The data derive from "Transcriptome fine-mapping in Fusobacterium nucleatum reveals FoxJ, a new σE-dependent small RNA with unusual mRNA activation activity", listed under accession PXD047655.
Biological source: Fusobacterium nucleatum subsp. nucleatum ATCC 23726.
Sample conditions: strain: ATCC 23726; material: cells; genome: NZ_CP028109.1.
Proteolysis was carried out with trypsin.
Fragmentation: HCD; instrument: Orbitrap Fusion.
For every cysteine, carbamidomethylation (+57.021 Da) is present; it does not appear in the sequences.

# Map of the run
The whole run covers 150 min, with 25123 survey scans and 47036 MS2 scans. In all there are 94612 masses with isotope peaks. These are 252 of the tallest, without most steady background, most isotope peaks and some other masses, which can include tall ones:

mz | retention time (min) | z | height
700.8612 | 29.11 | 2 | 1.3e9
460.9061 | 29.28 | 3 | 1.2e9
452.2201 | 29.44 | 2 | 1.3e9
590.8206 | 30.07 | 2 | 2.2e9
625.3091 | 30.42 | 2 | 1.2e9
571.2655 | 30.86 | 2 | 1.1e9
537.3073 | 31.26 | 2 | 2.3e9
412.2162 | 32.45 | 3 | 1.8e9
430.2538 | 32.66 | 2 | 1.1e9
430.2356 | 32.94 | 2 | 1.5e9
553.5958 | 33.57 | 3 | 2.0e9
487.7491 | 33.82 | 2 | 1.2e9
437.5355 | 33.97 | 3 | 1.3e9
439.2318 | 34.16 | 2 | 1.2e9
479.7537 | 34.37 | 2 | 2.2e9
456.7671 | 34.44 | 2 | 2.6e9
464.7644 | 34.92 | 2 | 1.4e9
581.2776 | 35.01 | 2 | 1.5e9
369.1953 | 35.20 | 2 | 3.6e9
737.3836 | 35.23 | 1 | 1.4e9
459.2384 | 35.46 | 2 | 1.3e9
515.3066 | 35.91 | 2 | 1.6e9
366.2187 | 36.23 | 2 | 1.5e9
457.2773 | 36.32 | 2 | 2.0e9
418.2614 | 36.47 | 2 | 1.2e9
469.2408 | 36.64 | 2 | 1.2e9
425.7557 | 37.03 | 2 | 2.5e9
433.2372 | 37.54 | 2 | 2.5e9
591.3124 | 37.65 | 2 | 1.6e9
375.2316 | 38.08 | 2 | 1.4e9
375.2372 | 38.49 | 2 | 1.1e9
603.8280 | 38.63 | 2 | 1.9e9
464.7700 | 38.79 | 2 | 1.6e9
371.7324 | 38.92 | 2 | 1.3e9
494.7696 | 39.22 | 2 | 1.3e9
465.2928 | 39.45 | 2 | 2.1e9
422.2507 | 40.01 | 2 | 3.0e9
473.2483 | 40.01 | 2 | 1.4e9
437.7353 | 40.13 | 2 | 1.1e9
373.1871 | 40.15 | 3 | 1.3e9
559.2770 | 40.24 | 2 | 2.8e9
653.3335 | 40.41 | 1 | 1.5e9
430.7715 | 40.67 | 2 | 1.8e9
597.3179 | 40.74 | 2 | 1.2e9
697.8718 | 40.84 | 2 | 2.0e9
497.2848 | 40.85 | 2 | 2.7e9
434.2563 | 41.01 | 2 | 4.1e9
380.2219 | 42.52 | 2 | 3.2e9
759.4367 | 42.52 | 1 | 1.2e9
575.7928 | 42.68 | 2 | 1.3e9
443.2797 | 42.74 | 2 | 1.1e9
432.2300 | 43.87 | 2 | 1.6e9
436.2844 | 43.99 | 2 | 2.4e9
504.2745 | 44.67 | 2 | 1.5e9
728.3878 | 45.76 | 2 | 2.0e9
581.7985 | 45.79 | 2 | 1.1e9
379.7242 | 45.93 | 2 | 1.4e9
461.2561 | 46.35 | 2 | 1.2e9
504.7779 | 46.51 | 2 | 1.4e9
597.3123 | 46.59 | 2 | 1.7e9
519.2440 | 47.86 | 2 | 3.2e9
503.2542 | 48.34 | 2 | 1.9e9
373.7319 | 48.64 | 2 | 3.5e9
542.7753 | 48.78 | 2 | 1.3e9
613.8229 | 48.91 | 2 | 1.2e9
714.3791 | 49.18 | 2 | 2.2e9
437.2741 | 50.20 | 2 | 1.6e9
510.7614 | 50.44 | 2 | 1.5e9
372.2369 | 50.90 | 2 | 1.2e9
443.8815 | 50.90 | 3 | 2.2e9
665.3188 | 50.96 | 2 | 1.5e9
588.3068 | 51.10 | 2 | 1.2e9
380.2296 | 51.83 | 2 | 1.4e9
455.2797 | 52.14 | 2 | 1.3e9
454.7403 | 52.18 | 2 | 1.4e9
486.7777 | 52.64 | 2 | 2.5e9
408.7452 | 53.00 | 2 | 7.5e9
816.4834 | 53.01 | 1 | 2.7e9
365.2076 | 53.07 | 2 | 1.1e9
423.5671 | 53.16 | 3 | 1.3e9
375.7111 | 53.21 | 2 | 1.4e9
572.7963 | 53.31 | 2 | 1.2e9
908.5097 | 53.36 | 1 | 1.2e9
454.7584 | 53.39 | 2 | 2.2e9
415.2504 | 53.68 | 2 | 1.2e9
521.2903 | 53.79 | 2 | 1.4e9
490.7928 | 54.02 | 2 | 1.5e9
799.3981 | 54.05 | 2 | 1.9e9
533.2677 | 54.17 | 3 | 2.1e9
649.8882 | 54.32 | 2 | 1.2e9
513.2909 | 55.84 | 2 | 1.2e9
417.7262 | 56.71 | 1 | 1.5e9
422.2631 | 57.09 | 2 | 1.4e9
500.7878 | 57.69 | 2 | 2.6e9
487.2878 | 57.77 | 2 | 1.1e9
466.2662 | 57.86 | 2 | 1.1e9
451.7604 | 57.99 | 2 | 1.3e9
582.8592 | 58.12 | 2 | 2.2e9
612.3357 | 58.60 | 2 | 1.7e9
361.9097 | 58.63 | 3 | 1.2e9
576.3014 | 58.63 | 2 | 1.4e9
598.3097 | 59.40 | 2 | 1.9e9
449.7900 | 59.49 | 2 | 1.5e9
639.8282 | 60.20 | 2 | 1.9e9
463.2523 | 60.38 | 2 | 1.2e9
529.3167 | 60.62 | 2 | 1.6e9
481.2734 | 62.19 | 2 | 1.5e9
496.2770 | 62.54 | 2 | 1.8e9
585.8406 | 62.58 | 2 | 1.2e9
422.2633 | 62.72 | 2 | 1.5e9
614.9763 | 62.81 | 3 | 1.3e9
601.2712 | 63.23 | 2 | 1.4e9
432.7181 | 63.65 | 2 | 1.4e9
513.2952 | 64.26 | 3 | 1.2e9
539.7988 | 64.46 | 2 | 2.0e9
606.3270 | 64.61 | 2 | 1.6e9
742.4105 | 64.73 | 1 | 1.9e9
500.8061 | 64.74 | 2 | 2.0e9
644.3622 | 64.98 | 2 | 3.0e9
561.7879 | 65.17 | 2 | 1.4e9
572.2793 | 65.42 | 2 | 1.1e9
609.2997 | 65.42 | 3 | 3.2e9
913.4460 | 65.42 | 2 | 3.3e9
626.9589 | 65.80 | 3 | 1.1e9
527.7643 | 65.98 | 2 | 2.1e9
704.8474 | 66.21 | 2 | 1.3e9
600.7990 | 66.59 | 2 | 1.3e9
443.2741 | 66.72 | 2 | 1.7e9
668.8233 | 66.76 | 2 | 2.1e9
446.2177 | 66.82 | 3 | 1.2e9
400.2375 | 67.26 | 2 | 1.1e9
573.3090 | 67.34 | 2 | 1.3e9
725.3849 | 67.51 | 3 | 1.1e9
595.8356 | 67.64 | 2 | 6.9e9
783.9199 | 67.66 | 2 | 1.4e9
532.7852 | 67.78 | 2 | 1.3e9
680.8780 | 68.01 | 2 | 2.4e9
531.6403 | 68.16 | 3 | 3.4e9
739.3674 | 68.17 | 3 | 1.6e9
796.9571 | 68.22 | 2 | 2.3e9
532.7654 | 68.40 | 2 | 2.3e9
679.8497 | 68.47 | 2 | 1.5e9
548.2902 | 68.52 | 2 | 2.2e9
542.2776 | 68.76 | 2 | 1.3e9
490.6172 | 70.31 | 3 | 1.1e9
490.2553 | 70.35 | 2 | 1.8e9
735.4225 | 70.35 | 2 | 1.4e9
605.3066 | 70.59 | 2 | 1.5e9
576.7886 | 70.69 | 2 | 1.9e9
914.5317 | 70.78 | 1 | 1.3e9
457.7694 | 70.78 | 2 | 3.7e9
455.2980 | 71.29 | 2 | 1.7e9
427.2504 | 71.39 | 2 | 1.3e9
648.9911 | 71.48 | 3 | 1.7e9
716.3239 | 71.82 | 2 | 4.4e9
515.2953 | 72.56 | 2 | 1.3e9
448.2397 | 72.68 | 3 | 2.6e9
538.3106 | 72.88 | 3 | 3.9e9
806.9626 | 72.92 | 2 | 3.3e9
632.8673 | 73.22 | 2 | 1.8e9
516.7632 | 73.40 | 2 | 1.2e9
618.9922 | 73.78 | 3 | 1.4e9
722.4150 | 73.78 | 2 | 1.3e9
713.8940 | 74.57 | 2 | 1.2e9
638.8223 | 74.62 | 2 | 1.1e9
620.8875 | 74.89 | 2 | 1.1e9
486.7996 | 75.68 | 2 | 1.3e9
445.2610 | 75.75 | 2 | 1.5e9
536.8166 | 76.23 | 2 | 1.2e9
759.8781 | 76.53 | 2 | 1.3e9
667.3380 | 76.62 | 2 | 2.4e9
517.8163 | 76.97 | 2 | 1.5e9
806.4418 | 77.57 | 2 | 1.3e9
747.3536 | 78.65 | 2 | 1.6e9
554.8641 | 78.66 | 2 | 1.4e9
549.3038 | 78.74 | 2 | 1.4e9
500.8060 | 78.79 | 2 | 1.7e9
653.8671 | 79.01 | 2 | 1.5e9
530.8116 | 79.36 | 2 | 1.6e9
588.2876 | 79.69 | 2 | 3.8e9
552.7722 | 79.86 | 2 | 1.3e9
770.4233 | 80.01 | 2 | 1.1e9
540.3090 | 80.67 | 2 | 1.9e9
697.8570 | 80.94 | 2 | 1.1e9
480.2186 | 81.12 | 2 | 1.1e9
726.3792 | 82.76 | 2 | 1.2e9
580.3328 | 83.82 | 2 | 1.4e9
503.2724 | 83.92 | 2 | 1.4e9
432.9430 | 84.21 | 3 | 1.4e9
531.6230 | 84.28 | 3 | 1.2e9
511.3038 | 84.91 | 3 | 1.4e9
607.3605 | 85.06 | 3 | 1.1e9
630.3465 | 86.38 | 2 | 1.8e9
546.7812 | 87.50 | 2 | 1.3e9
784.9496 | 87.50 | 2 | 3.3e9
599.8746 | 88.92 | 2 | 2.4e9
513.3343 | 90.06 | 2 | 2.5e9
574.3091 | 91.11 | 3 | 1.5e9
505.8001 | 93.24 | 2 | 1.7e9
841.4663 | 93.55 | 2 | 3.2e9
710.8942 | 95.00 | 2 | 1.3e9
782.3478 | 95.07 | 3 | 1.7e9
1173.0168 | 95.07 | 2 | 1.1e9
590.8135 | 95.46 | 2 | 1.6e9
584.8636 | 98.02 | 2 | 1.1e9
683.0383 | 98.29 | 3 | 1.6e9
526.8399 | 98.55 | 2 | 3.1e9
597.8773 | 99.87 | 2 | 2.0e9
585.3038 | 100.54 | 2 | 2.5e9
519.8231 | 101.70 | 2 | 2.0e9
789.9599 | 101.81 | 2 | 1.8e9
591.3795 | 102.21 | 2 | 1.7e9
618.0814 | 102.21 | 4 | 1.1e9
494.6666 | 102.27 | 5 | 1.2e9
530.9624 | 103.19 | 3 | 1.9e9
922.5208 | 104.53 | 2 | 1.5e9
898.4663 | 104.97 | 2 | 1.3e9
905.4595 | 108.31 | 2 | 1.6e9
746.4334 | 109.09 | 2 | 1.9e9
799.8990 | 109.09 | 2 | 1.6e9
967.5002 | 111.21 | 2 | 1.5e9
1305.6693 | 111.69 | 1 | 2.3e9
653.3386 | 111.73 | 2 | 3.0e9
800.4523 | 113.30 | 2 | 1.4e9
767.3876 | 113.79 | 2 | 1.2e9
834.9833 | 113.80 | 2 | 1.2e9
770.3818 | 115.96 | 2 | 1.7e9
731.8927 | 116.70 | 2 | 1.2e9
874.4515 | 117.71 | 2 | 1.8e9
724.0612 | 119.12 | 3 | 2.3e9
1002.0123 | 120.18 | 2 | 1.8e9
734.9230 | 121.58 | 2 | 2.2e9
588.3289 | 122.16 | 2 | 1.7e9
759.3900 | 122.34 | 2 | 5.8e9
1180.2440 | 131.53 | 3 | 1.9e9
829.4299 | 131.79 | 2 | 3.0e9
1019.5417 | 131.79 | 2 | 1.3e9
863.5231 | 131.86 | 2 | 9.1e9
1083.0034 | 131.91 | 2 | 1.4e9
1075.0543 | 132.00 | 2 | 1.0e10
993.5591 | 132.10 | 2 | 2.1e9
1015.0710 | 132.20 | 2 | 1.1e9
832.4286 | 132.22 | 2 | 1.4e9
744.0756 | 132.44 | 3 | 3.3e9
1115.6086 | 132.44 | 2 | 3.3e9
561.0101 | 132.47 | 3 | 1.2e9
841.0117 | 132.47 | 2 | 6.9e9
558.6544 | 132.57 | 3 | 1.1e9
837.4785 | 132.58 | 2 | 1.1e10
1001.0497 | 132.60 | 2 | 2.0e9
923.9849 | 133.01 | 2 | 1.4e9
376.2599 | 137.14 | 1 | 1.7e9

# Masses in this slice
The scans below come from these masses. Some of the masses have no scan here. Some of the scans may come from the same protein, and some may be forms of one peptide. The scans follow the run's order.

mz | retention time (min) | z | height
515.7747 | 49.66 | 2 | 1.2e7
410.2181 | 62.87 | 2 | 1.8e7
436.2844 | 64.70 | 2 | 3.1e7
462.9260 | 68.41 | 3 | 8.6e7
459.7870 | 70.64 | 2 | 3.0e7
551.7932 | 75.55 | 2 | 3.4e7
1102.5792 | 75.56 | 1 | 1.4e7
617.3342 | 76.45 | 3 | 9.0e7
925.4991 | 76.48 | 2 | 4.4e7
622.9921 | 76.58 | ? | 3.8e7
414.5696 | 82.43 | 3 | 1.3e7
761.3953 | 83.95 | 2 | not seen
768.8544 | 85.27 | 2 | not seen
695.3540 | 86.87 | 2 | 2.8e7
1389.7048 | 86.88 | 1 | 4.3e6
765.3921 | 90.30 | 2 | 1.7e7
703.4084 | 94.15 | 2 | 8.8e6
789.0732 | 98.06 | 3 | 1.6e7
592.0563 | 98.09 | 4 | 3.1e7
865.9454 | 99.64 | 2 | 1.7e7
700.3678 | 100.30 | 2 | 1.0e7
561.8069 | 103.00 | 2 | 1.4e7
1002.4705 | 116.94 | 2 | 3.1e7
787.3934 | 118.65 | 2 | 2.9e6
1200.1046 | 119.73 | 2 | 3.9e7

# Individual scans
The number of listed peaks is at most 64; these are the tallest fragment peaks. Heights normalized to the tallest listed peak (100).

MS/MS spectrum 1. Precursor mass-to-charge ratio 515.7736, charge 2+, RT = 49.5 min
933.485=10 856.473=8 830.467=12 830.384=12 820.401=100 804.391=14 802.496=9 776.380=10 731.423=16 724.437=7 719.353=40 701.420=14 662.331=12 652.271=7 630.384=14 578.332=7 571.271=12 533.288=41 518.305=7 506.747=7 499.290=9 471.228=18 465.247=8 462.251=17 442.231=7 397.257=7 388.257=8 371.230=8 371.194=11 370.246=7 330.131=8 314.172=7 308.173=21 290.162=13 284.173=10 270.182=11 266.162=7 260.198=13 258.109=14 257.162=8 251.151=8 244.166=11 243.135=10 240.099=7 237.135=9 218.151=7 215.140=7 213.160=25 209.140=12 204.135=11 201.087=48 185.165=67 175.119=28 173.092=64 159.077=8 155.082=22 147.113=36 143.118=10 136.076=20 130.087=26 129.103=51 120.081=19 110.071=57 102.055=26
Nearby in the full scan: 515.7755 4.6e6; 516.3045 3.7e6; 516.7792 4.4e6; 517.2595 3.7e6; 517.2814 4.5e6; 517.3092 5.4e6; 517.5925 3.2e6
Leading candidate: AEEALEQIK - good
Ion assignments: 102.055 -> Imm-E, 129.103 -> y1-H2O, 130.087 -> y1-NH3, 147.113 -> y1, 173.092 -> a2, 201.087 -> b2, 260.198 -> y2, 314.172 -> int EAL, 330.131 -> b3, 370.246 -> y3-H2O, 371.194 -> int LEQ, 371.230 -> y3-NH3, 388.257 -> y3, 442.231 -> int ALEQ, 499.290 -> y4-H2O, 630.384 -> y5, 701.420 -> y6, 830.467 -> y7

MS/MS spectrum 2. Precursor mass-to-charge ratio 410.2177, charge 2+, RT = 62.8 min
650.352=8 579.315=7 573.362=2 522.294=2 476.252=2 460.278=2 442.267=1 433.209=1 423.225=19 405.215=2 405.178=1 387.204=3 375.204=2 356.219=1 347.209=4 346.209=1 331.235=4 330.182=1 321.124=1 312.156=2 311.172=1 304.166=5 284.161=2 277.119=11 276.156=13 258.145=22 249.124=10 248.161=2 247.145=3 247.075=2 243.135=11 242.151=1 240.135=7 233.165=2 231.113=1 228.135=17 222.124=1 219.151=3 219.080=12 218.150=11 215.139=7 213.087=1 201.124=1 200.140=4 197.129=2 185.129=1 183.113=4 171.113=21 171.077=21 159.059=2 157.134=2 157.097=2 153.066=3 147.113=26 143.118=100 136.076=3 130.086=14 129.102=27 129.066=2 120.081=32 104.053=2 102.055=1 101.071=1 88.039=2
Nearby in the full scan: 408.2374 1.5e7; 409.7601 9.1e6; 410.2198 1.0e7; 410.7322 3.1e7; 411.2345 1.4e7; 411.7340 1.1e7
Leading candidate: DMLEIAK - good
Ion assignments: 88.039 -> a1, 102.055 -> Imm-E, 104.053 -> Imm-M, 129.102 -> y1-H2O, 130.086 -> y1-NH3, 147.113 -> y1, 200.140 -> y2-H2O, 201.124 -> y2-NH3, 218.150 -> y2, 219.080 -> a2, 247.075 -> b2, 331.235 -> y3, 442.267 -> y4-H2O, 460.278 -> y4, 573.362 -> y5
Likely co-fragmented peptide: GLAGVFEK/2 at m/z 410.73, with 171.113 -> b2, 242.151 -> b3, 276.156 -> y2, 423.225 -> y3, 522.294 -> y4, 579.315 -> y5, 650.352 -> y6

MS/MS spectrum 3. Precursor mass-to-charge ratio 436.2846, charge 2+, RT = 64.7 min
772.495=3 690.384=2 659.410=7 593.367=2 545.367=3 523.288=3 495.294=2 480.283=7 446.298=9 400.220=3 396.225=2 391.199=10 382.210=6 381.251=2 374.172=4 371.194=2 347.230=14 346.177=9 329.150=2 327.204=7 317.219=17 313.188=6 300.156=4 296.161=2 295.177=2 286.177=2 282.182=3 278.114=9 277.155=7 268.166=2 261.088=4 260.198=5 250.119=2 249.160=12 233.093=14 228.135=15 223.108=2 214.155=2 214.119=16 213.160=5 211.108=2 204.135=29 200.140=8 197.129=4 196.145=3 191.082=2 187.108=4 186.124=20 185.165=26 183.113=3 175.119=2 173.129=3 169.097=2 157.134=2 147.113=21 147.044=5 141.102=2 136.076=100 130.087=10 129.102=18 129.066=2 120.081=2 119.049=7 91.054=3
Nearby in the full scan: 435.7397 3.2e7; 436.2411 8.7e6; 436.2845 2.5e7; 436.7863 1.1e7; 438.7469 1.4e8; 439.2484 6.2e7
Leading candidate: VLNVVSIK - firm
Ion assignments: 129.102 -> y1-H2O, 130.087 -> y1-NH3, 147.113 -> y1, 185.165 -> a2, 213.160 -> b2, 260.198 -> y2, 268.166 -> int VVS-H2O, 286.177 -> int VVS, 313.188 -> int NVV, 327.204 -> b3, 347.230 -> y3, 400.220 -> int NVVS, 446.298 -> y4, 545.367 -> y5, 659.410 -> y6, 772.495 -> y7
Likely co-fragmented peptide: YNLYLGK/2 at m/z 435.74, with 204.135 -> y2, 278.114 -> b2, 317.219 -> y3, 391.199 -> b3, 480.283 -> y4, 593.367 -> y5

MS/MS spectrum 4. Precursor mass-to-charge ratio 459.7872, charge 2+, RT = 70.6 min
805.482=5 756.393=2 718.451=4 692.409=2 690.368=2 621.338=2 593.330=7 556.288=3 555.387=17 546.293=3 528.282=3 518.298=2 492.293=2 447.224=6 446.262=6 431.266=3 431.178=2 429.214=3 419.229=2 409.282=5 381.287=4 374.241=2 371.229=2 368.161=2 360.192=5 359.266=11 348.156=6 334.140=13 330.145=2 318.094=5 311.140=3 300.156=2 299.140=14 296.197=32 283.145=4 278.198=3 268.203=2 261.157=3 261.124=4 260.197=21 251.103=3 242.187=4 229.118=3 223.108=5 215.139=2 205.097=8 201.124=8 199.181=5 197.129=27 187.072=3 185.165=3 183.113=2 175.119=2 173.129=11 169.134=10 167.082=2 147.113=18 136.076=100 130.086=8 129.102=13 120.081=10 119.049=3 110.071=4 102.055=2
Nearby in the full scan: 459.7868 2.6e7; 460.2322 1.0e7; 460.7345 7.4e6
Leading candidate: ISYPVVIK - good
Ion assignments: 129.102 -> y1-H2O, 130.086 -> y1-NH3, 136.076 -> Imm-Y, 147.113 -> y1, 169.134 -> int PV-CO, 173.129 -> a2, 183.113 -> b2-H2O, 197.129 -> int PV, 201.124 -> b2, 223.108 -> int SY-CO, 242.187 -> y2-H2O, 251.103 -> int SY, 260.197 -> y2, 261.124 -> int YP, 278.198 -> y5^2, 296.197 -> int PVV, 330.145 -> int SYP-H2O, 348.156 -> int SYP, 359.266 -> y3, 360.192 -> int YPV, 409.282 -> int PVVI, 447.224 -> int SYPV, 555.387 -> y5, 718.451 -> y6, 805.482 -> y7

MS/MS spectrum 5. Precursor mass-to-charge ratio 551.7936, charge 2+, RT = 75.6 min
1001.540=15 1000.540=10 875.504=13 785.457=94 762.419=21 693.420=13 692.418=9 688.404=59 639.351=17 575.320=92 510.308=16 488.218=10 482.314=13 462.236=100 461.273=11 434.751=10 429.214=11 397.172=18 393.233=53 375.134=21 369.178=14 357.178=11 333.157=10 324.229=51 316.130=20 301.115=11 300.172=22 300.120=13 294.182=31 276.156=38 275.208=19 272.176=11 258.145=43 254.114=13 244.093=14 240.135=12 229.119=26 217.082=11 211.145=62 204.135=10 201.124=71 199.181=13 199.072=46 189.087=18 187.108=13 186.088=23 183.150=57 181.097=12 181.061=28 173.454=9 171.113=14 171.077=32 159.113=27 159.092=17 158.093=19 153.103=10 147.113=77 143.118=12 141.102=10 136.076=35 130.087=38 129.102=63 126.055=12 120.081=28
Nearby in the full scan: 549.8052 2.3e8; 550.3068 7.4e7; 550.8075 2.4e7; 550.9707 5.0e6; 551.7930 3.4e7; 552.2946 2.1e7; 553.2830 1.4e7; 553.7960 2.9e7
Leading candidate: ESTPLLWEK - firm
Ion assignments: 129.102 -> y1-H2O, 130.087 -> y1-NH3, 147.113 -> y1, 159.092 -> Imm-W, 183.150 -> int PL-CO, 189.087 -> a2, 199.072 -> b2-H2O, 211.145 -> int PL, 217.082 -> b2, 258.145 -> y2-H2O, 272.176 -> int LW-CO, 276.156 -> y2, 300.120 -> b3-H2O, 300.172 -> int LW, 316.130 -> int WE, 324.229 -> int PLL, 393.233 -> y6^2, 397.172 -> b4-H2O, 429.214 -> int LWE, 434.751 -> y7-H2O^2, 462.236 -> y3, 510.308 -> int PLLW, 575.320 -> y4, 639.351 -> int PLLWE, 688.404 -> y5, 785.457 -> y6

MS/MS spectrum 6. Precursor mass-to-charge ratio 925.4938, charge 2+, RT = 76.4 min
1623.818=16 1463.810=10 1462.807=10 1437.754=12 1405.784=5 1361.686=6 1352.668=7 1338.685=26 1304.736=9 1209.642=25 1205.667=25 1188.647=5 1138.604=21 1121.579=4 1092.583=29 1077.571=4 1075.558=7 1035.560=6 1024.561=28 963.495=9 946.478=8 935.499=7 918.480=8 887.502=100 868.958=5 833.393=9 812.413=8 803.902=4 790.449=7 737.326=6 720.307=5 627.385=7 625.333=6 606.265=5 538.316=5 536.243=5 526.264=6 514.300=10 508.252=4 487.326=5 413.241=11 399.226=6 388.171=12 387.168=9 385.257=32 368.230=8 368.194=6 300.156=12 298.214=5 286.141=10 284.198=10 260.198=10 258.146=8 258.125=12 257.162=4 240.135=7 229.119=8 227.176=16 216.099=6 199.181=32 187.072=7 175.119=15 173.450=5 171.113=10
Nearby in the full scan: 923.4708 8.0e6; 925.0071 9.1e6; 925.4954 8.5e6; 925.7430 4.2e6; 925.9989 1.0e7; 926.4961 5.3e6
Leading candidate: LIGEVEANHPYLEPIR - firm
Ion assignments: 175.119 -> y1, 187.072 -> int GE, 199.181 -> a2, 227.176 -> b2, 229.119 -> int EV, 284.198 -> b3, 286.141 -> int GEV, 300.156 -> int IGE, 368.230 -> y3-NH3, 385.257 -> y3, 399.226 -> int IGEV, 413.241 -> b4, 514.300 -> y4, 627.385 -> y5, 790.449 -> y6, 803.902 -> y14-NH3^2, 812.413 -> y14^2, 868.958 -> y15^2, 887.502 -> y7, 935.499 -> a9, 963.495 -> b9, 1024.561 -> y8, 1121.579 -> y9-NH3, 1138.604 -> y9, 1209.642 -> y10, 1338.685 -> y11, 1437.754 -> y12, 1623.818 -> y14
Likely co-fragmented peptide: LGSQGTVLGGGRYDNLLK/2 at m/z 924.50, with 171.113 -> b2, 258.146 -> b3, 260.198 -> y2, 487.326 -> y4, 1035.560 -> y9, 1092.583 -> y10, 1205.667 -> y11, 1304.736 -> y12, 1361.686 -> b14, 1405.784 -> y13, 1462.807 -> y14

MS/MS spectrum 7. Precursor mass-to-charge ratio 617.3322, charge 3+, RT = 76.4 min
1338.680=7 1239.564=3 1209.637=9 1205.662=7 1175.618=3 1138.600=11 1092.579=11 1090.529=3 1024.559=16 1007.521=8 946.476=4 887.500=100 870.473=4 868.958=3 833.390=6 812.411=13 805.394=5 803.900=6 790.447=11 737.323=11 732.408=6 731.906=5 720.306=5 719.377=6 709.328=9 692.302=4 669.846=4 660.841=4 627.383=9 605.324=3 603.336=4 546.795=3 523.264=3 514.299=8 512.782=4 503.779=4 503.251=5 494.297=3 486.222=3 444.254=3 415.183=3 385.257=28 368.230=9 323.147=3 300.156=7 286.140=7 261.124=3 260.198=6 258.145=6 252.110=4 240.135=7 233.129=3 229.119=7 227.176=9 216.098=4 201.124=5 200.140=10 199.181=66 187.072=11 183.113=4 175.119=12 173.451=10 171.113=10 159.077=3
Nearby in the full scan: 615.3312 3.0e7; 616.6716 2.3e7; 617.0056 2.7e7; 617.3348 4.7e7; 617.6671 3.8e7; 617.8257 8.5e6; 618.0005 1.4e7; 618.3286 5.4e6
Same neutral mass as scan 6, at another charge and at about the same time. Shared peaks include scan 6's y6, y7, y8, y9, y10, y11, y14^2 and y15^2.
Leading candidate: LIGEVEANHPYLEPIR - firm
Ion assignments: 159.077 -> int GE-CO, 171.113 -> int IG, 175.119 -> y1, 187.072 -> int GE, 199.181 -> a2, 201.124 -> int EV-CO, 227.176 -> b2, 229.119 -> int EV, 233.129 -> int PY-CO, 252.110 -> int NH, 261.124 -> int PY, 286.140 -> int GEV, 300.156 -> int IGE, 323.147 -> int ANH, 368.230 -> y3-NH3, 385.257 -> y3, 415.183 -> int GEVE, 444.254 -> y7^2, 494.297 -> b5-H2O, 503.251 -> int PYLE, 503.779 -> y8-H2O^2, 512.782 -> y8^2, 514.299 -> y4, 605.324 -> y10^2, 627.383 -> y5, 660.841 -> y11-H2O^2, 669.846 -> y11^2, 719.377 -> y12^2, 790.447 -> y6, 803.900 -> y14-NH3^2, 812.411 -> y14^2, 868.958 -> y15^2, 870.473 -> y7-NH3, 887.500 -> y7, 1024.559 -> y8, 1138.600 -> y9, 1209.637 -> y10, 1338.680 -> y11

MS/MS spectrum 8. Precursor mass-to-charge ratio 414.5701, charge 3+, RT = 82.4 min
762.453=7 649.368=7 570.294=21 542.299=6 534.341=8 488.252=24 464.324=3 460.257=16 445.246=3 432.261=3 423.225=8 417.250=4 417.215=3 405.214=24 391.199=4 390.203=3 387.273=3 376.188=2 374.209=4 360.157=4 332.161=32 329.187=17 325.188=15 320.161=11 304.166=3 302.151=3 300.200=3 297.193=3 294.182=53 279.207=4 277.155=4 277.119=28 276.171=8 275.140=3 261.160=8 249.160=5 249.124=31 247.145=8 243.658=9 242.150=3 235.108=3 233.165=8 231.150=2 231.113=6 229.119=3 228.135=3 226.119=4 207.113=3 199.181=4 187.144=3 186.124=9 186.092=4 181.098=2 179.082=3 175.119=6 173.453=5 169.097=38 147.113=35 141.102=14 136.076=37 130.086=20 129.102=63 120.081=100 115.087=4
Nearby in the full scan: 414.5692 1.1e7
Leading candidate: VKPAYIFEFK - good
Ion assignments: 120.081 -> Imm-F, 129.102 -> y1-H2O, 130.086 -> y1-NH3, 136.076 -> Imm-Y, 147.113 -> y1, 276.171 -> y2-H2O, 277.155 -> y2-NH3, 294.182 -> y2, 297.193 -> int KPA, 332.161 -> int PAY, 390.203 -> int IFE, 405.214 -> y3-H2O, 423.225 -> y3, 445.246 -> int PAYI, 460.257 -> int KPAY, 542.299 -> b5-NH3, 570.294 -> y4

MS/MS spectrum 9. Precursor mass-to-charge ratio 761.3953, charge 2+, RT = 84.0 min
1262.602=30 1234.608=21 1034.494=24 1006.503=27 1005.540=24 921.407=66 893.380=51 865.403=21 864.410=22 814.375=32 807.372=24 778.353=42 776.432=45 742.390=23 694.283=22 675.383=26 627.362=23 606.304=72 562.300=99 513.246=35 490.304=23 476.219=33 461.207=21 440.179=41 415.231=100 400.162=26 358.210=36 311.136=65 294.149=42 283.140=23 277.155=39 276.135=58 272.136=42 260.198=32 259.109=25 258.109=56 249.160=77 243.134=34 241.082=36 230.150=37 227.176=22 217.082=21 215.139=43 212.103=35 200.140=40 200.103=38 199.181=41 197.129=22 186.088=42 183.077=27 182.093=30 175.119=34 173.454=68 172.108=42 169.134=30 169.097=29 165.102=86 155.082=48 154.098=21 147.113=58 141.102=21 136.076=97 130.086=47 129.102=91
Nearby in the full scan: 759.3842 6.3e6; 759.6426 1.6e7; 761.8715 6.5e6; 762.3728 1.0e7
Leading candidate: FQENNLTIFGPNK - good
Ion assignments: 129.102 -> y1-H2O, 130.086 -> y1-NH3, 147.113 -> y1, 259.109 -> b2-NH3, 276.135 -> b2, 358.210 -> y3, 415.231 -> y4, 562.300 -> y5, 675.383 -> y6, 776.432 -> y7

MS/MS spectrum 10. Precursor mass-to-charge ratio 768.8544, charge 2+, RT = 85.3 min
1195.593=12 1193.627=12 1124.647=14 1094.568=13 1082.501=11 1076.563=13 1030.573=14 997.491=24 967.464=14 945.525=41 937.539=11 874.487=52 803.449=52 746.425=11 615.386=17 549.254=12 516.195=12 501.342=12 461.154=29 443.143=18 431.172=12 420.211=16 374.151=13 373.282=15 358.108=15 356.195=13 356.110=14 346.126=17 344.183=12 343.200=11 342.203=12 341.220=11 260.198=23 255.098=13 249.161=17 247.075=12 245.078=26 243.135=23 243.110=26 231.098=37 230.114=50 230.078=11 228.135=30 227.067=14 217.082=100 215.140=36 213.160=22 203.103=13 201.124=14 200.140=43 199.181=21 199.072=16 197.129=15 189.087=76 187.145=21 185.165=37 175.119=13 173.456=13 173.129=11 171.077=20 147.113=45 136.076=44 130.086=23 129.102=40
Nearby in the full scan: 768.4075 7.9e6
Leading candidate: SEEDMAAGMNQLLK - firm
Ion assignments: 129.102 -> y1-H2O, 130.086 -> y1-NH3, 147.113 -> y1, 189.087 -> a2, 199.072 -> b2-H2O, 217.082 -> b2, 260.198 -> y2, 346.126 -> b3, 356.195 -> int NQL, 373.282 -> y3, 374.151 -> int MNQ, 431.172 -> int GMNQ, 443.143 -> b4-H2O, 461.154 -> b4, 501.342 -> y4, 615.386 -> y5, 746.425 -> y6, 803.449 -> y7, 874.487 -> y8, 945.525 -> y9, 1076.563 -> y10

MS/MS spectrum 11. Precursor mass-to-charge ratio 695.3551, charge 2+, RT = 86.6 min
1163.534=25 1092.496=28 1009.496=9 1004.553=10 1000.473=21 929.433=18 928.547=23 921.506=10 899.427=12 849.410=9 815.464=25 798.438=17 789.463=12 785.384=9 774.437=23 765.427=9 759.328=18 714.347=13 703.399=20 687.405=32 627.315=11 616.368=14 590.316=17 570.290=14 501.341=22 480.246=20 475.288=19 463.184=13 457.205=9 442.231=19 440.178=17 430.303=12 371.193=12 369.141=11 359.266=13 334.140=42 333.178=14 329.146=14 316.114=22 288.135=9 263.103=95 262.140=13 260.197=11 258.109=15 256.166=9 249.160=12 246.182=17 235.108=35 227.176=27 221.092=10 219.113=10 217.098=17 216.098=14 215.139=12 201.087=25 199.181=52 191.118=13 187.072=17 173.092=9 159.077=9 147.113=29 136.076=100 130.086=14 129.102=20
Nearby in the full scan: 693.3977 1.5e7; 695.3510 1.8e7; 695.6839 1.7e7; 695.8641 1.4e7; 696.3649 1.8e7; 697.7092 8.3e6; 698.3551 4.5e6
Leading candidate: ILYTNASFFADK - firm
Ion assignments: 129.102 -> y1-H2O, 130.086 -> y1-NH3, 136.076 -> Imm-Y, 147.113 -> y1, 199.181 -> a2, 227.176 -> b2, 262.140 -> y2, 333.178 -> y3, 480.246 -> y4, 627.315 -> y5, 714.347 -> y6, 785.384 -> y7, 899.427 -> y8, 1000.473 -> y9, 1163.534 -> y10
Likely co-fragmented peptide: FDAELQADAALVK/2 at m/z 695.86, with 246.182 -> y2, 263.103 -> b2, 334.140 -> b3, 359.266 -> y3, 430.303 -> y4, 463.184 -> b4, 501.341 -> y5, 616.368 -> y6, 687.405 -> y7, 815.464 -> y8, 928.547 -> y9

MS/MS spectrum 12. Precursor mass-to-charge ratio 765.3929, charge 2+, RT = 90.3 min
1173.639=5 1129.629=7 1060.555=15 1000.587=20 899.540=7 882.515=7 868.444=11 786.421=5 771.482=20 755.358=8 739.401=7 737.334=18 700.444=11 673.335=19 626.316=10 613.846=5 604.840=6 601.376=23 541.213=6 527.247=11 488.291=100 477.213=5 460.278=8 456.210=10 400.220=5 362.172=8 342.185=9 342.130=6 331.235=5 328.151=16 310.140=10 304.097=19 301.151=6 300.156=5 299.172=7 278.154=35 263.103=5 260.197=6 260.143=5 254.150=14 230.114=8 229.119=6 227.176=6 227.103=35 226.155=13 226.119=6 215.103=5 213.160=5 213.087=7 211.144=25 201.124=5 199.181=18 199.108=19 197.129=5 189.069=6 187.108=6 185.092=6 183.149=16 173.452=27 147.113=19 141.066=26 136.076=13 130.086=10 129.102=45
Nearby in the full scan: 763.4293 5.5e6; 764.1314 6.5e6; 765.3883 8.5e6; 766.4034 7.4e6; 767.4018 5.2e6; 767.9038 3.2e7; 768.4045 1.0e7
Leading candidate: MGDPETQAVLPLMK - firm
Ion assignments: 129.102 -> y1-H2O, 130.086 -> y1-NH3, 147.113 -> y1, 189.069 -> b2, 260.143 -> y2-H2O, 278.154 -> y2, 299.172 -> int QAV, 301.151 -> int TQA, 304.097 -> b3, 310.140 -> int PET-H2O, 328.151 -> int PET, 342.130 -> int DPE, 342.185 -> int PLM, 400.220 -> int TQAV, 456.210 -> int PETQ, 488.291 -> y4, 527.247 -> int PETQA, 601.376 -> y5, 604.840 -> y11-H2O^2, 613.846 -> y11^2, 626.316 -> int PETQAV, 700.444 -> y6, 771.482 -> y7, 882.515 -> y8-NH3, 899.540 -> y8, 1000.587 -> y9, 1129.629 -> y10

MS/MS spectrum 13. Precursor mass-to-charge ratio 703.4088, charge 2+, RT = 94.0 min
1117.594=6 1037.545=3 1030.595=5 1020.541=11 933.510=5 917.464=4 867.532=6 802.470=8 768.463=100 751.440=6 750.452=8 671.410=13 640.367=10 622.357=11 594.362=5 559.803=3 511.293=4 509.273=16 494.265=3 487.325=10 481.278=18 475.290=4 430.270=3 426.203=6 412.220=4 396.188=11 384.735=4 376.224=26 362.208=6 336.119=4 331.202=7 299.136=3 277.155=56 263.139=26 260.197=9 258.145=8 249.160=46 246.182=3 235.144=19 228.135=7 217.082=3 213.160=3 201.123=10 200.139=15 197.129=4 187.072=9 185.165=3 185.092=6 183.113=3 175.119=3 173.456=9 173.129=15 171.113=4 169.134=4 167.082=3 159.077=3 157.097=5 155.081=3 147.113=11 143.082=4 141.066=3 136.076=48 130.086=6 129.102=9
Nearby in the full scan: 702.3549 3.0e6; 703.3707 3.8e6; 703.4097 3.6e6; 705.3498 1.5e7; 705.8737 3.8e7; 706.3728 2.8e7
Leading candidate: LYVYVPPSNILK - firm
Ion assignments: 129.102 -> y1-H2O, 130.086 -> y1-NH3, 136.076 -> Imm-Y, 147.113 -> y1, 157.097 -> int PS-CO, 167.082 -> int PS-H2O, 169.134 -> int VP-CO, 185.092 -> int PS, 197.129 -> int VP, 200.139 -> int NI-CO, 228.135 -> int NI, 235.144 -> int YV-CO, 249.160 -> a2, 260.197 -> y2, 263.139 -> int YV, 277.155 -> b2, 299.136 -> int PSN, 362.208 -> int VYV, 376.224 -> b3, 384.735 -> y7^2, 396.188 -> int PPSN, 412.220 -> int PSNI, 426.203 -> int YVY, 487.325 -> y4, 509.273 -> int PPSNI, 622.357 -> int PPSNIL, 671.410 -> y6, 750.452 -> y7-H2O, 751.440 -> y7-NH3, 768.463 -> y7, 867.532 -> y8, 1030.595 -> y9

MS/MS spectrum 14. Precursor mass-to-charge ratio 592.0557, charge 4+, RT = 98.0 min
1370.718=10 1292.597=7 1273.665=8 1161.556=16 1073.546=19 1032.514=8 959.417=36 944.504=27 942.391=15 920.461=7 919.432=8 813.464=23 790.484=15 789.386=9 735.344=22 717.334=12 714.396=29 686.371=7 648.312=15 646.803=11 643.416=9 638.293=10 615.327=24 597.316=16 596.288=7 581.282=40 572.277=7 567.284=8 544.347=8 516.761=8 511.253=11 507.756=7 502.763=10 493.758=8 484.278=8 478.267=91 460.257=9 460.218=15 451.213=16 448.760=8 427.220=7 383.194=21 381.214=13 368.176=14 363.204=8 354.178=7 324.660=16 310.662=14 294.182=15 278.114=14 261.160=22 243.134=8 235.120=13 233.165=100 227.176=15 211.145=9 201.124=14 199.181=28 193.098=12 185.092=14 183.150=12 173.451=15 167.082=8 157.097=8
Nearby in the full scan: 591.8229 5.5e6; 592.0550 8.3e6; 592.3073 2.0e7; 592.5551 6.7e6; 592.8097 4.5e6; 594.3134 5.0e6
Leading candidate: LFPGLDQHSPSLEMVVHPSFK - firm
Ion assignments: 157.097 -> int SP-CO, 167.082 -> int SP-H2O, 185.092 -> int SP, 201.124 -> int SL, 233.165 -> a2, 235.120 -> int HP, 243.134 -> int LE, 261.160 -> b2, 294.182 -> y2, 363.204 -> y3-H2O, 381.214 -> y3, 383.194 -> int PGLD, 427.220 -> int PSLE, 460.257 -> y4-H2O, 478.267 -> y4, 511.253 -> int PGLDQ, 597.316 -> y5-H2O, 615.327 -> y5, 648.312 -> int PGLDQH, 714.396 -> y6, 813.464 -> y7, 944.504 -> y8, 1073.546 -> y9, 1273.665 -> y11, 1370.718 -> y12

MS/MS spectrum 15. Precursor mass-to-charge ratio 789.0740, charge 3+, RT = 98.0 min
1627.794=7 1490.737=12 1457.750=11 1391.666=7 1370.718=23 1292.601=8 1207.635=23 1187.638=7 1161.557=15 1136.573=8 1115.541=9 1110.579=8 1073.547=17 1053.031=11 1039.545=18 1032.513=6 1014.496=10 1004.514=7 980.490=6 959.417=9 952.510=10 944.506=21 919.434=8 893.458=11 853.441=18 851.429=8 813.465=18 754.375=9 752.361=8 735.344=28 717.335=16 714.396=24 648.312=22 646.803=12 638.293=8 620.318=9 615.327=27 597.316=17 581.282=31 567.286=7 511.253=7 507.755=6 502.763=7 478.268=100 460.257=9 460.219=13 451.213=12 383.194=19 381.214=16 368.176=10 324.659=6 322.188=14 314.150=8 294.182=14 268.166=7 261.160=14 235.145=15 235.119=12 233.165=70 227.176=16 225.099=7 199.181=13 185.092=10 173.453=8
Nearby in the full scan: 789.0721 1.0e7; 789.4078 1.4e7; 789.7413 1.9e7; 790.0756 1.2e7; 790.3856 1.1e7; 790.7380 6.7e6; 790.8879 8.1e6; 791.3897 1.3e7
Same neutral mass as scan 14, at another charge and at about the same time. Recurring here: that scan's y3, y4, y5, y6, y7, y8, y9 and y12.
Leading candidate: LFPGLDQHSPSLEMVVHPSFK - firm
Ion assignments: 185.092 -> int SP, 225.099 -> int HS, 233.165 -> a2, 235.119 -> int HP, 261.160 -> b2, 268.166 -> int PGL, 294.182 -> y2, 381.214 -> y3, 383.194 -> int PGLD, 460.257 -> y4-H2O, 478.268 -> y4, 511.253 -> int PGLDQ, 597.316 -> y5-H2O, 615.327 -> y5, 648.312 -> int PGLDQH, 714.396 -> y6, 754.375 -> b7-NH3, 813.465 -> y7, 944.506 -> y8, 1004.514 -> y18^2, 1053.031 -> y19^2, 1073.547 -> y9, 1370.718 -> y12, 1457.750 -> y13
Likely co-fragmented peptide: GGAQFTYVSLDDFR/2 at m/z 788.38, with 322.188 -> y2, 752.361 -> y6, 851.429 -> y7, 1014.496 -> y8, 1115.541 -> y9

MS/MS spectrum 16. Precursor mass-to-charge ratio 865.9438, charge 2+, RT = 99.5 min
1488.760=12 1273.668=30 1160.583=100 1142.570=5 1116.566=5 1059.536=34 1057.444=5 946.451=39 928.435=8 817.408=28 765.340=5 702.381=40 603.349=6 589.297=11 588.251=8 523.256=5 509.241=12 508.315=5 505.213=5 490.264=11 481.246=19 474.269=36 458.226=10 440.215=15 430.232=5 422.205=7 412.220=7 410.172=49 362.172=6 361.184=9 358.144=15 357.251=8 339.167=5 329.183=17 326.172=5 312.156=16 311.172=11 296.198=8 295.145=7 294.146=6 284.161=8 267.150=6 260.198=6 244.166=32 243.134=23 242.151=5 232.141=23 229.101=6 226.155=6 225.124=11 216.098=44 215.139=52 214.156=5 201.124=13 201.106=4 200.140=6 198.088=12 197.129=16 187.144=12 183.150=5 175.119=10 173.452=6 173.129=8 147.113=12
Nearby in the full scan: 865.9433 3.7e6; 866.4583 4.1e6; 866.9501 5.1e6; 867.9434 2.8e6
Leading candidate: EISQITLEDLDIEGR - firm
Ion assignments: 173.129 -> int IS-CO, 175.119 -> y1, 198.088 -> int SQ-H2O, 201.124 -> int IS, 214.156 -> int QI-CO, 215.139 -> a2, 216.098 -> int SQ, 225.124 -> b2-H2O, 232.141 -> y2, 242.151 -> int QI, 243.134 -> b2, 311.172 -> int ISQ-H2O, 312.156 -> b3-H2O, 329.183 -> int ISQ, 361.184 -> y3, 430.232 -> a4, 440.215 -> b4-H2O, 458.226 -> b4, 474.269 -> y4, 589.297 -> y5, 702.381 -> y6, 817.408 -> y7, 928.435 -> y8-H2O, 946.451 -> y8, 1059.536 -> y9, 1142.570 -> y10-H2O, 1160.583 -> y10, 1273.668 -> y11, 1488.760 -> y13

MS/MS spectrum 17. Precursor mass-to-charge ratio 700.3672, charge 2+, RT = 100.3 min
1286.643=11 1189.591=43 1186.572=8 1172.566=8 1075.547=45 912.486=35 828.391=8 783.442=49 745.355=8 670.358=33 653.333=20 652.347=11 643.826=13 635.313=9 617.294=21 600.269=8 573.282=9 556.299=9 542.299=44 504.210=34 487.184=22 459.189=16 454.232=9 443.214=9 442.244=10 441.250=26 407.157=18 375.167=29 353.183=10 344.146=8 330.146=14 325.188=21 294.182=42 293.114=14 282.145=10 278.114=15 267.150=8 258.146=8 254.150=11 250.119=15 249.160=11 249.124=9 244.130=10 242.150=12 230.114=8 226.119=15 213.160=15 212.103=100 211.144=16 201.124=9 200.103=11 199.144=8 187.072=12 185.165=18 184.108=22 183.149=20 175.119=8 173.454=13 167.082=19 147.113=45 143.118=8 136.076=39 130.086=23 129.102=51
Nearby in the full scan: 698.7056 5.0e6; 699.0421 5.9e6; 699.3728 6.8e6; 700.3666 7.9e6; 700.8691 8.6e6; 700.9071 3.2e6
Leading candidate: IPNYEIQTFFK - firm
Ion assignments: 129.102 -> y1-H2O, 130.086 -> y1-NH3, 136.076 -> Imm-Y, 147.113 -> y1, 183.149 -> a2, 184.108 -> int PN-CO, 211.144 -> b2, 212.103 -> int PN, 230.114 -> int QT, 242.150 -> int IQ, 249.124 -> int TF, 250.119 -> int NY-CO, 278.114 -> int NY, 293.114 -> int YE, 294.182 -> y2, 325.188 -> b3, 375.167 -> int PNY, 407.157 -> int NYE, 441.250 -> y3, 504.210 -> int PNYE, 542.299 -> y4, 600.269 -> b5-NH3, 617.294 -> b5, 635.313 -> y10-NH3^2, 643.826 -> y10^2, 652.347 -> y5-H2O, 653.333 -> y5-NH3, 670.358 -> y5, 745.355 -> int PNYEIQ, 783.442 -> y6, 912.486 -> y7, 1075.547 -> y8, 1172.566 -> y9-NH3, 1189.591 -> y9, 1286.643 -> y10

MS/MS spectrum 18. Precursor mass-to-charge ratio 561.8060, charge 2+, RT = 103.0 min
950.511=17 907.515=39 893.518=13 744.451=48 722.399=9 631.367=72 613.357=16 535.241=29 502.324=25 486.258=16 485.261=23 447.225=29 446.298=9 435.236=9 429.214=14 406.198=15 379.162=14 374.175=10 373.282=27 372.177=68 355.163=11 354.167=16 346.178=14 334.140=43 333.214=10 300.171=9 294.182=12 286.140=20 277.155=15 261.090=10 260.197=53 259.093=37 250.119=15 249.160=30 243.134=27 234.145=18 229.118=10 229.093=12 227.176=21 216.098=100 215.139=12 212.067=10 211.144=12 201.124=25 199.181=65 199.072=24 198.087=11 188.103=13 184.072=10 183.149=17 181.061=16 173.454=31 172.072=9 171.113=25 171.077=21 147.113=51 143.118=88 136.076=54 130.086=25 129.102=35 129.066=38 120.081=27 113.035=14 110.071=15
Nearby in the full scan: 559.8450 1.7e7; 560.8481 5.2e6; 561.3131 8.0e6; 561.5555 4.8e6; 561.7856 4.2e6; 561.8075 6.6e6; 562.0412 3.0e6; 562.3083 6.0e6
Leading candidate: TNYIEELLK - fair; else TNYIEELIK - speculative
I/L variants: identical fragment masses.
Ion assignments (best match): 129.102 -> y1-H2O, 130.086 -> y1-NH3, 136.076 -> Imm-Y, 147.113 -> y1, 188.103 -> a2, 198.087 -> b2-H2O, 199.072 -> b2-NH3, 216.098 -> b2, 260.197 -> y2, 354.167 -> int IEE-H2O, 372.177 -> int IEE, 373.282 -> y3, 379.162 -> b3, 406.198 -> int YIE, 485.261 -> int IEEL, 502.324 -> y4, 535.241 -> int YIEE, 613.357 -> y5-H2O, 631.367 -> y5, 744.451 -> y6, 907.515 -> y7

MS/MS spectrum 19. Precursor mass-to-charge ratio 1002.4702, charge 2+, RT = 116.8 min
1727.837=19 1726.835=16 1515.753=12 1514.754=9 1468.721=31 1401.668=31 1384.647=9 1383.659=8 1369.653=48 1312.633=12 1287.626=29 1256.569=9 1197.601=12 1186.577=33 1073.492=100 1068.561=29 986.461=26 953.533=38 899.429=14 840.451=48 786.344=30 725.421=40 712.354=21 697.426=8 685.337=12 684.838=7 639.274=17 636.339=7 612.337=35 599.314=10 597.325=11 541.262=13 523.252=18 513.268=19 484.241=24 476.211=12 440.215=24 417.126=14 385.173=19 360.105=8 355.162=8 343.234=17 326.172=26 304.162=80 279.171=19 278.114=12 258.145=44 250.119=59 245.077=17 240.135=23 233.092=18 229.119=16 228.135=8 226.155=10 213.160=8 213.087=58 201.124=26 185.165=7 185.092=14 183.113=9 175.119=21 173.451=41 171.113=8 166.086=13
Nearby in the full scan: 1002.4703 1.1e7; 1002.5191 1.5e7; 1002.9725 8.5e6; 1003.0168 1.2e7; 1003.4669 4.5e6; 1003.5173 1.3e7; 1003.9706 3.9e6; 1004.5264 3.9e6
Leading candidate: NYPDLNTISSIFYGDER - firm
Ion assignments: 175.119 -> y1, 250.119 -> a2, 278.114 -> b2, 304.162 -> y2, 326.172 -> int PDL, 440.215 -> int PDLN, 476.211 -> y4, 541.262 -> int PDLNT, 639.274 -> y5, 786.344 -> y6, 899.429 -> y7, 986.461 -> y8, 1073.492 -> y9, 1186.577 -> y10, 1287.626 -> y11, 1383.659 -> y12-H2O, 1384.647 -> y12-NH3, 1401.668 -> y12, 1514.754 -> y13, 1515.753 -> y13+i, 1726.835 -> y15, 1727.837 -> y15+i

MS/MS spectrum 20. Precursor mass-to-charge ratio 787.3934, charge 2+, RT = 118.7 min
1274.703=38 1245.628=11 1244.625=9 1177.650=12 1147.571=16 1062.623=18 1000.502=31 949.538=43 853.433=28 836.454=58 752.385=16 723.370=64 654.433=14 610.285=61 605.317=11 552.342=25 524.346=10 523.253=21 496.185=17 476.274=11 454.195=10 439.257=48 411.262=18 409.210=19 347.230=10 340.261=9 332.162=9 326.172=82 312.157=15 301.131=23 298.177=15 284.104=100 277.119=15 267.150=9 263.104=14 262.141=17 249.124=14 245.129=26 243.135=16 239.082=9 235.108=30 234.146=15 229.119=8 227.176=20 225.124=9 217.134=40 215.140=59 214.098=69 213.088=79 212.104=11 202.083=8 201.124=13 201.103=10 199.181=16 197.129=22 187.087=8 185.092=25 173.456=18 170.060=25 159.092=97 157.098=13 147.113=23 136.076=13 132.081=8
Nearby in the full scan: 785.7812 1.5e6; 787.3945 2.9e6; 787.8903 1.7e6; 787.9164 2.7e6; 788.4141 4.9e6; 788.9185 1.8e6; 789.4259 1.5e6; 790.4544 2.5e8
Leading candidate: EISPFFTFEELSK - firm
Ion assignments: 147.113 -> y1, 215.140 -> a2, 225.124 -> b2-H2O, 234.146 -> y2, 243.135 -> b2, 312.157 -> b3-H2O, 347.230 -> y3, 409.210 -> b4-H2O, 476.274 -> y4, 605.317 -> y5, 752.385 -> y6, 853.433 -> y7, 1000.502 -> y8, 1147.571 -> y9, 1244.625 -> y10, 1245.628 -> y10+i
Likely co-fragmented peptide: WNPDIIILSNFDK/2 at m/z 787.92, with 262.141 -> y2, 301.131 -> b2, 523.253 -> y4, 610.285 -> y5, 723.370 -> y6, 836.454 -> y7, 949.538 -> y8, 1062.623 -> y9, 1177.650 -> y10, 1274.703 -> y11

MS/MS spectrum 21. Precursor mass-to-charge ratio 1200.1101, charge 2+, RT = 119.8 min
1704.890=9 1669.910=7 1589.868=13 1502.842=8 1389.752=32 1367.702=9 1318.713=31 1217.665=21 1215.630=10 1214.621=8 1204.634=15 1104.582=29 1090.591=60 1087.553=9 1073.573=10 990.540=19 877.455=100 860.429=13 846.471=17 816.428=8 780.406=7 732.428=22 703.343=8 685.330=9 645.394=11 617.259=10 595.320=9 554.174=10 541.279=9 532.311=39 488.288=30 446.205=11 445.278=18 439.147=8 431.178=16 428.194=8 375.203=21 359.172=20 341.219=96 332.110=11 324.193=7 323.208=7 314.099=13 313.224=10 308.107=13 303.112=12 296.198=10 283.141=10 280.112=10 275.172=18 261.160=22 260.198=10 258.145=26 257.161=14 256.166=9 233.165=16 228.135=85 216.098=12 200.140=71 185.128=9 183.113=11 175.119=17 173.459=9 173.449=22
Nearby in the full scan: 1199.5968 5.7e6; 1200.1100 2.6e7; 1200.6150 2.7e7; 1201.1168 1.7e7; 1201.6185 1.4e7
Leading candidate: NLIFLNTSEYNPFNSISGIQK - good
Ion assignments: 200.140 -> a2, 216.098 -> int NT, 228.135 -> b2, 233.165 -> int IF-CO, 257.161 -> y2-H2O, 258.145 -> y2-NH3, 261.160 -> int IF, 275.172 -> y2, 313.224 -> a3, 323.208 -> b3-H2O, 324.193 -> b3-NH3, 341.219 -> b3, 359.172 -> int NPF, 375.203 -> int FLN, 445.278 -> y4, 446.205 -> int PFNS, 488.288 -> b4, 532.311 -> y5, 645.394 -> y6, 732.428 -> y7, 846.471 -> y8, 1073.573 -> y10-NH3, 1090.591 -> y10, 1204.634 -> y11, 1367.702 -> y12
Likely co-fragmented peptide: LAACFMDSLATLNLPGQGYSIR/2 at m/z 1199.60, with 175.119 -> y1, 185.128 -> b2, 256.166 -> b3, 595.320 -> y5, 780.406 -> y7, 877.455 -> y8, 990.540 -> y9, 1104.582 -> y10, 1217.665 -> y11, 1318.713 -> y12, 1389.752 -> y13, 1502.842 -> y14, 1589.868 -> y15, 1704.890 -> y16

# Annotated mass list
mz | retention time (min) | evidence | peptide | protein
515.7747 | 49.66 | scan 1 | AEEALEQIK | AAA-ATPase-like domain-containing protein (D5RFD8)
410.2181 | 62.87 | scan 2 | DMLEIAK | DUF2194 domain-containing protein (D5RBW9)
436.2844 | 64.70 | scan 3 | VLNVVSIK | purD
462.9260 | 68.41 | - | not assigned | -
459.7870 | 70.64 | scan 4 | ISYPVVIK | purD
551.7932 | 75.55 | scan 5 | ESTPLLWEK | DUF2194 domain-containing protein (D5RBW9)
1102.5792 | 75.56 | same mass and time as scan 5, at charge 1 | ESTPLLWEK | DUF2194 domain-containing protein (D5RBW9)
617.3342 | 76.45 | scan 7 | LIGEVEANHPYLEPIR | DUF2194 domain-containing protein (D5RBW9)
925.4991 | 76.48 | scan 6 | LIGEVEANHPYLEPIR | DUF2194 domain-containing protein (D5RBW9)
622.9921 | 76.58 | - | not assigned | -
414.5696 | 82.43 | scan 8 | VKPAYIFEFK | AAA-ATPase-like domain-containing protein (D5RFD8)
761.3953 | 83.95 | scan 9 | FQENNLTIFGPNK | purD
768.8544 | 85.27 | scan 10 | SEEDMAAGMNQLLK | DUF2194 domain-containing protein (D5RBW9)
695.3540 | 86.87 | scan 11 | ILYTNASFFADK | DUF2194 domain-containing protein (D5RBW9)
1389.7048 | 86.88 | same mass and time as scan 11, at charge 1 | ILYTNASFFADK | DUF2194 domain-containing protein (D5RBW9)
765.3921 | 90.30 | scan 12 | MGDPETQAVLPLMK | purD
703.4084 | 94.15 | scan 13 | LYVYVPPSNILK | DUF2194 domain-containing protein (D5RBW9)
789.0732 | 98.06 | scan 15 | LFPGLDQHSPSLEMVVHPSFK | DUF2194 domain-containing protein (D5RBW9)
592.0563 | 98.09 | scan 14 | LFPGLDQHSPSLEMVVHPSFK | DUF2194 domain-containing protein (D5RBW9)
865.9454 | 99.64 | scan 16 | EISQITLEDLDIEGR | DUF2194 domain-containing protein (D5RBW9)
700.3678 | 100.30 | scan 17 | IPNYEIQTFFK | AAA-ATPase-like domain-containing protein (D5RFD8)
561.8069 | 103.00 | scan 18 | TNYIEELLK (I or L uncertain) | AAA-ATPase-like domain-containing protein (D5RFD8)
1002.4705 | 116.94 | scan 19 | NYPDLNTISSIFYGDER | DUF2194 domain-containing protein (D5RBW9)
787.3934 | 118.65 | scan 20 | EISPFFTFEELSK | AAA-ATPase-like domain-containing protein (D5RFD8)
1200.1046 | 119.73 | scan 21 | NLIFLNTSEYNPFNSISGIQK | DUF2194 domain-containing protein (D5RBW9)

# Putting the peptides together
- Scans 1, 8, 17, 18 and 20: 5 peptides of AAA-ATPase-like domain-containing protein (HMPREF0397_1923, D5RFD8). These scans cover residues 53-61, 366-378, 407-417, 507-516 and 528-536 of its 571 residues.
- Scans 2, 5, 6, 7, 10, 11, 13, 14, 15, 16, 19 and 21: 10 peptides of DUF2194 domain-containing protein (HMPREF0397_0704, D5RBW9). These scans cover residues 137-157, 174-194, 209-217, 224-235, 298-304, 329-343, 380-393, 405-416, 426-442 and 518-533 of its 618 residues.
- Scans 3, 4, 9 and 12: 4 peptides of Phosphoribosylamine--glycine ligase (purD, Q8REV7). These scans cover residues 82-94, 136-143, 288-301 and 382-389 of its 426 residues.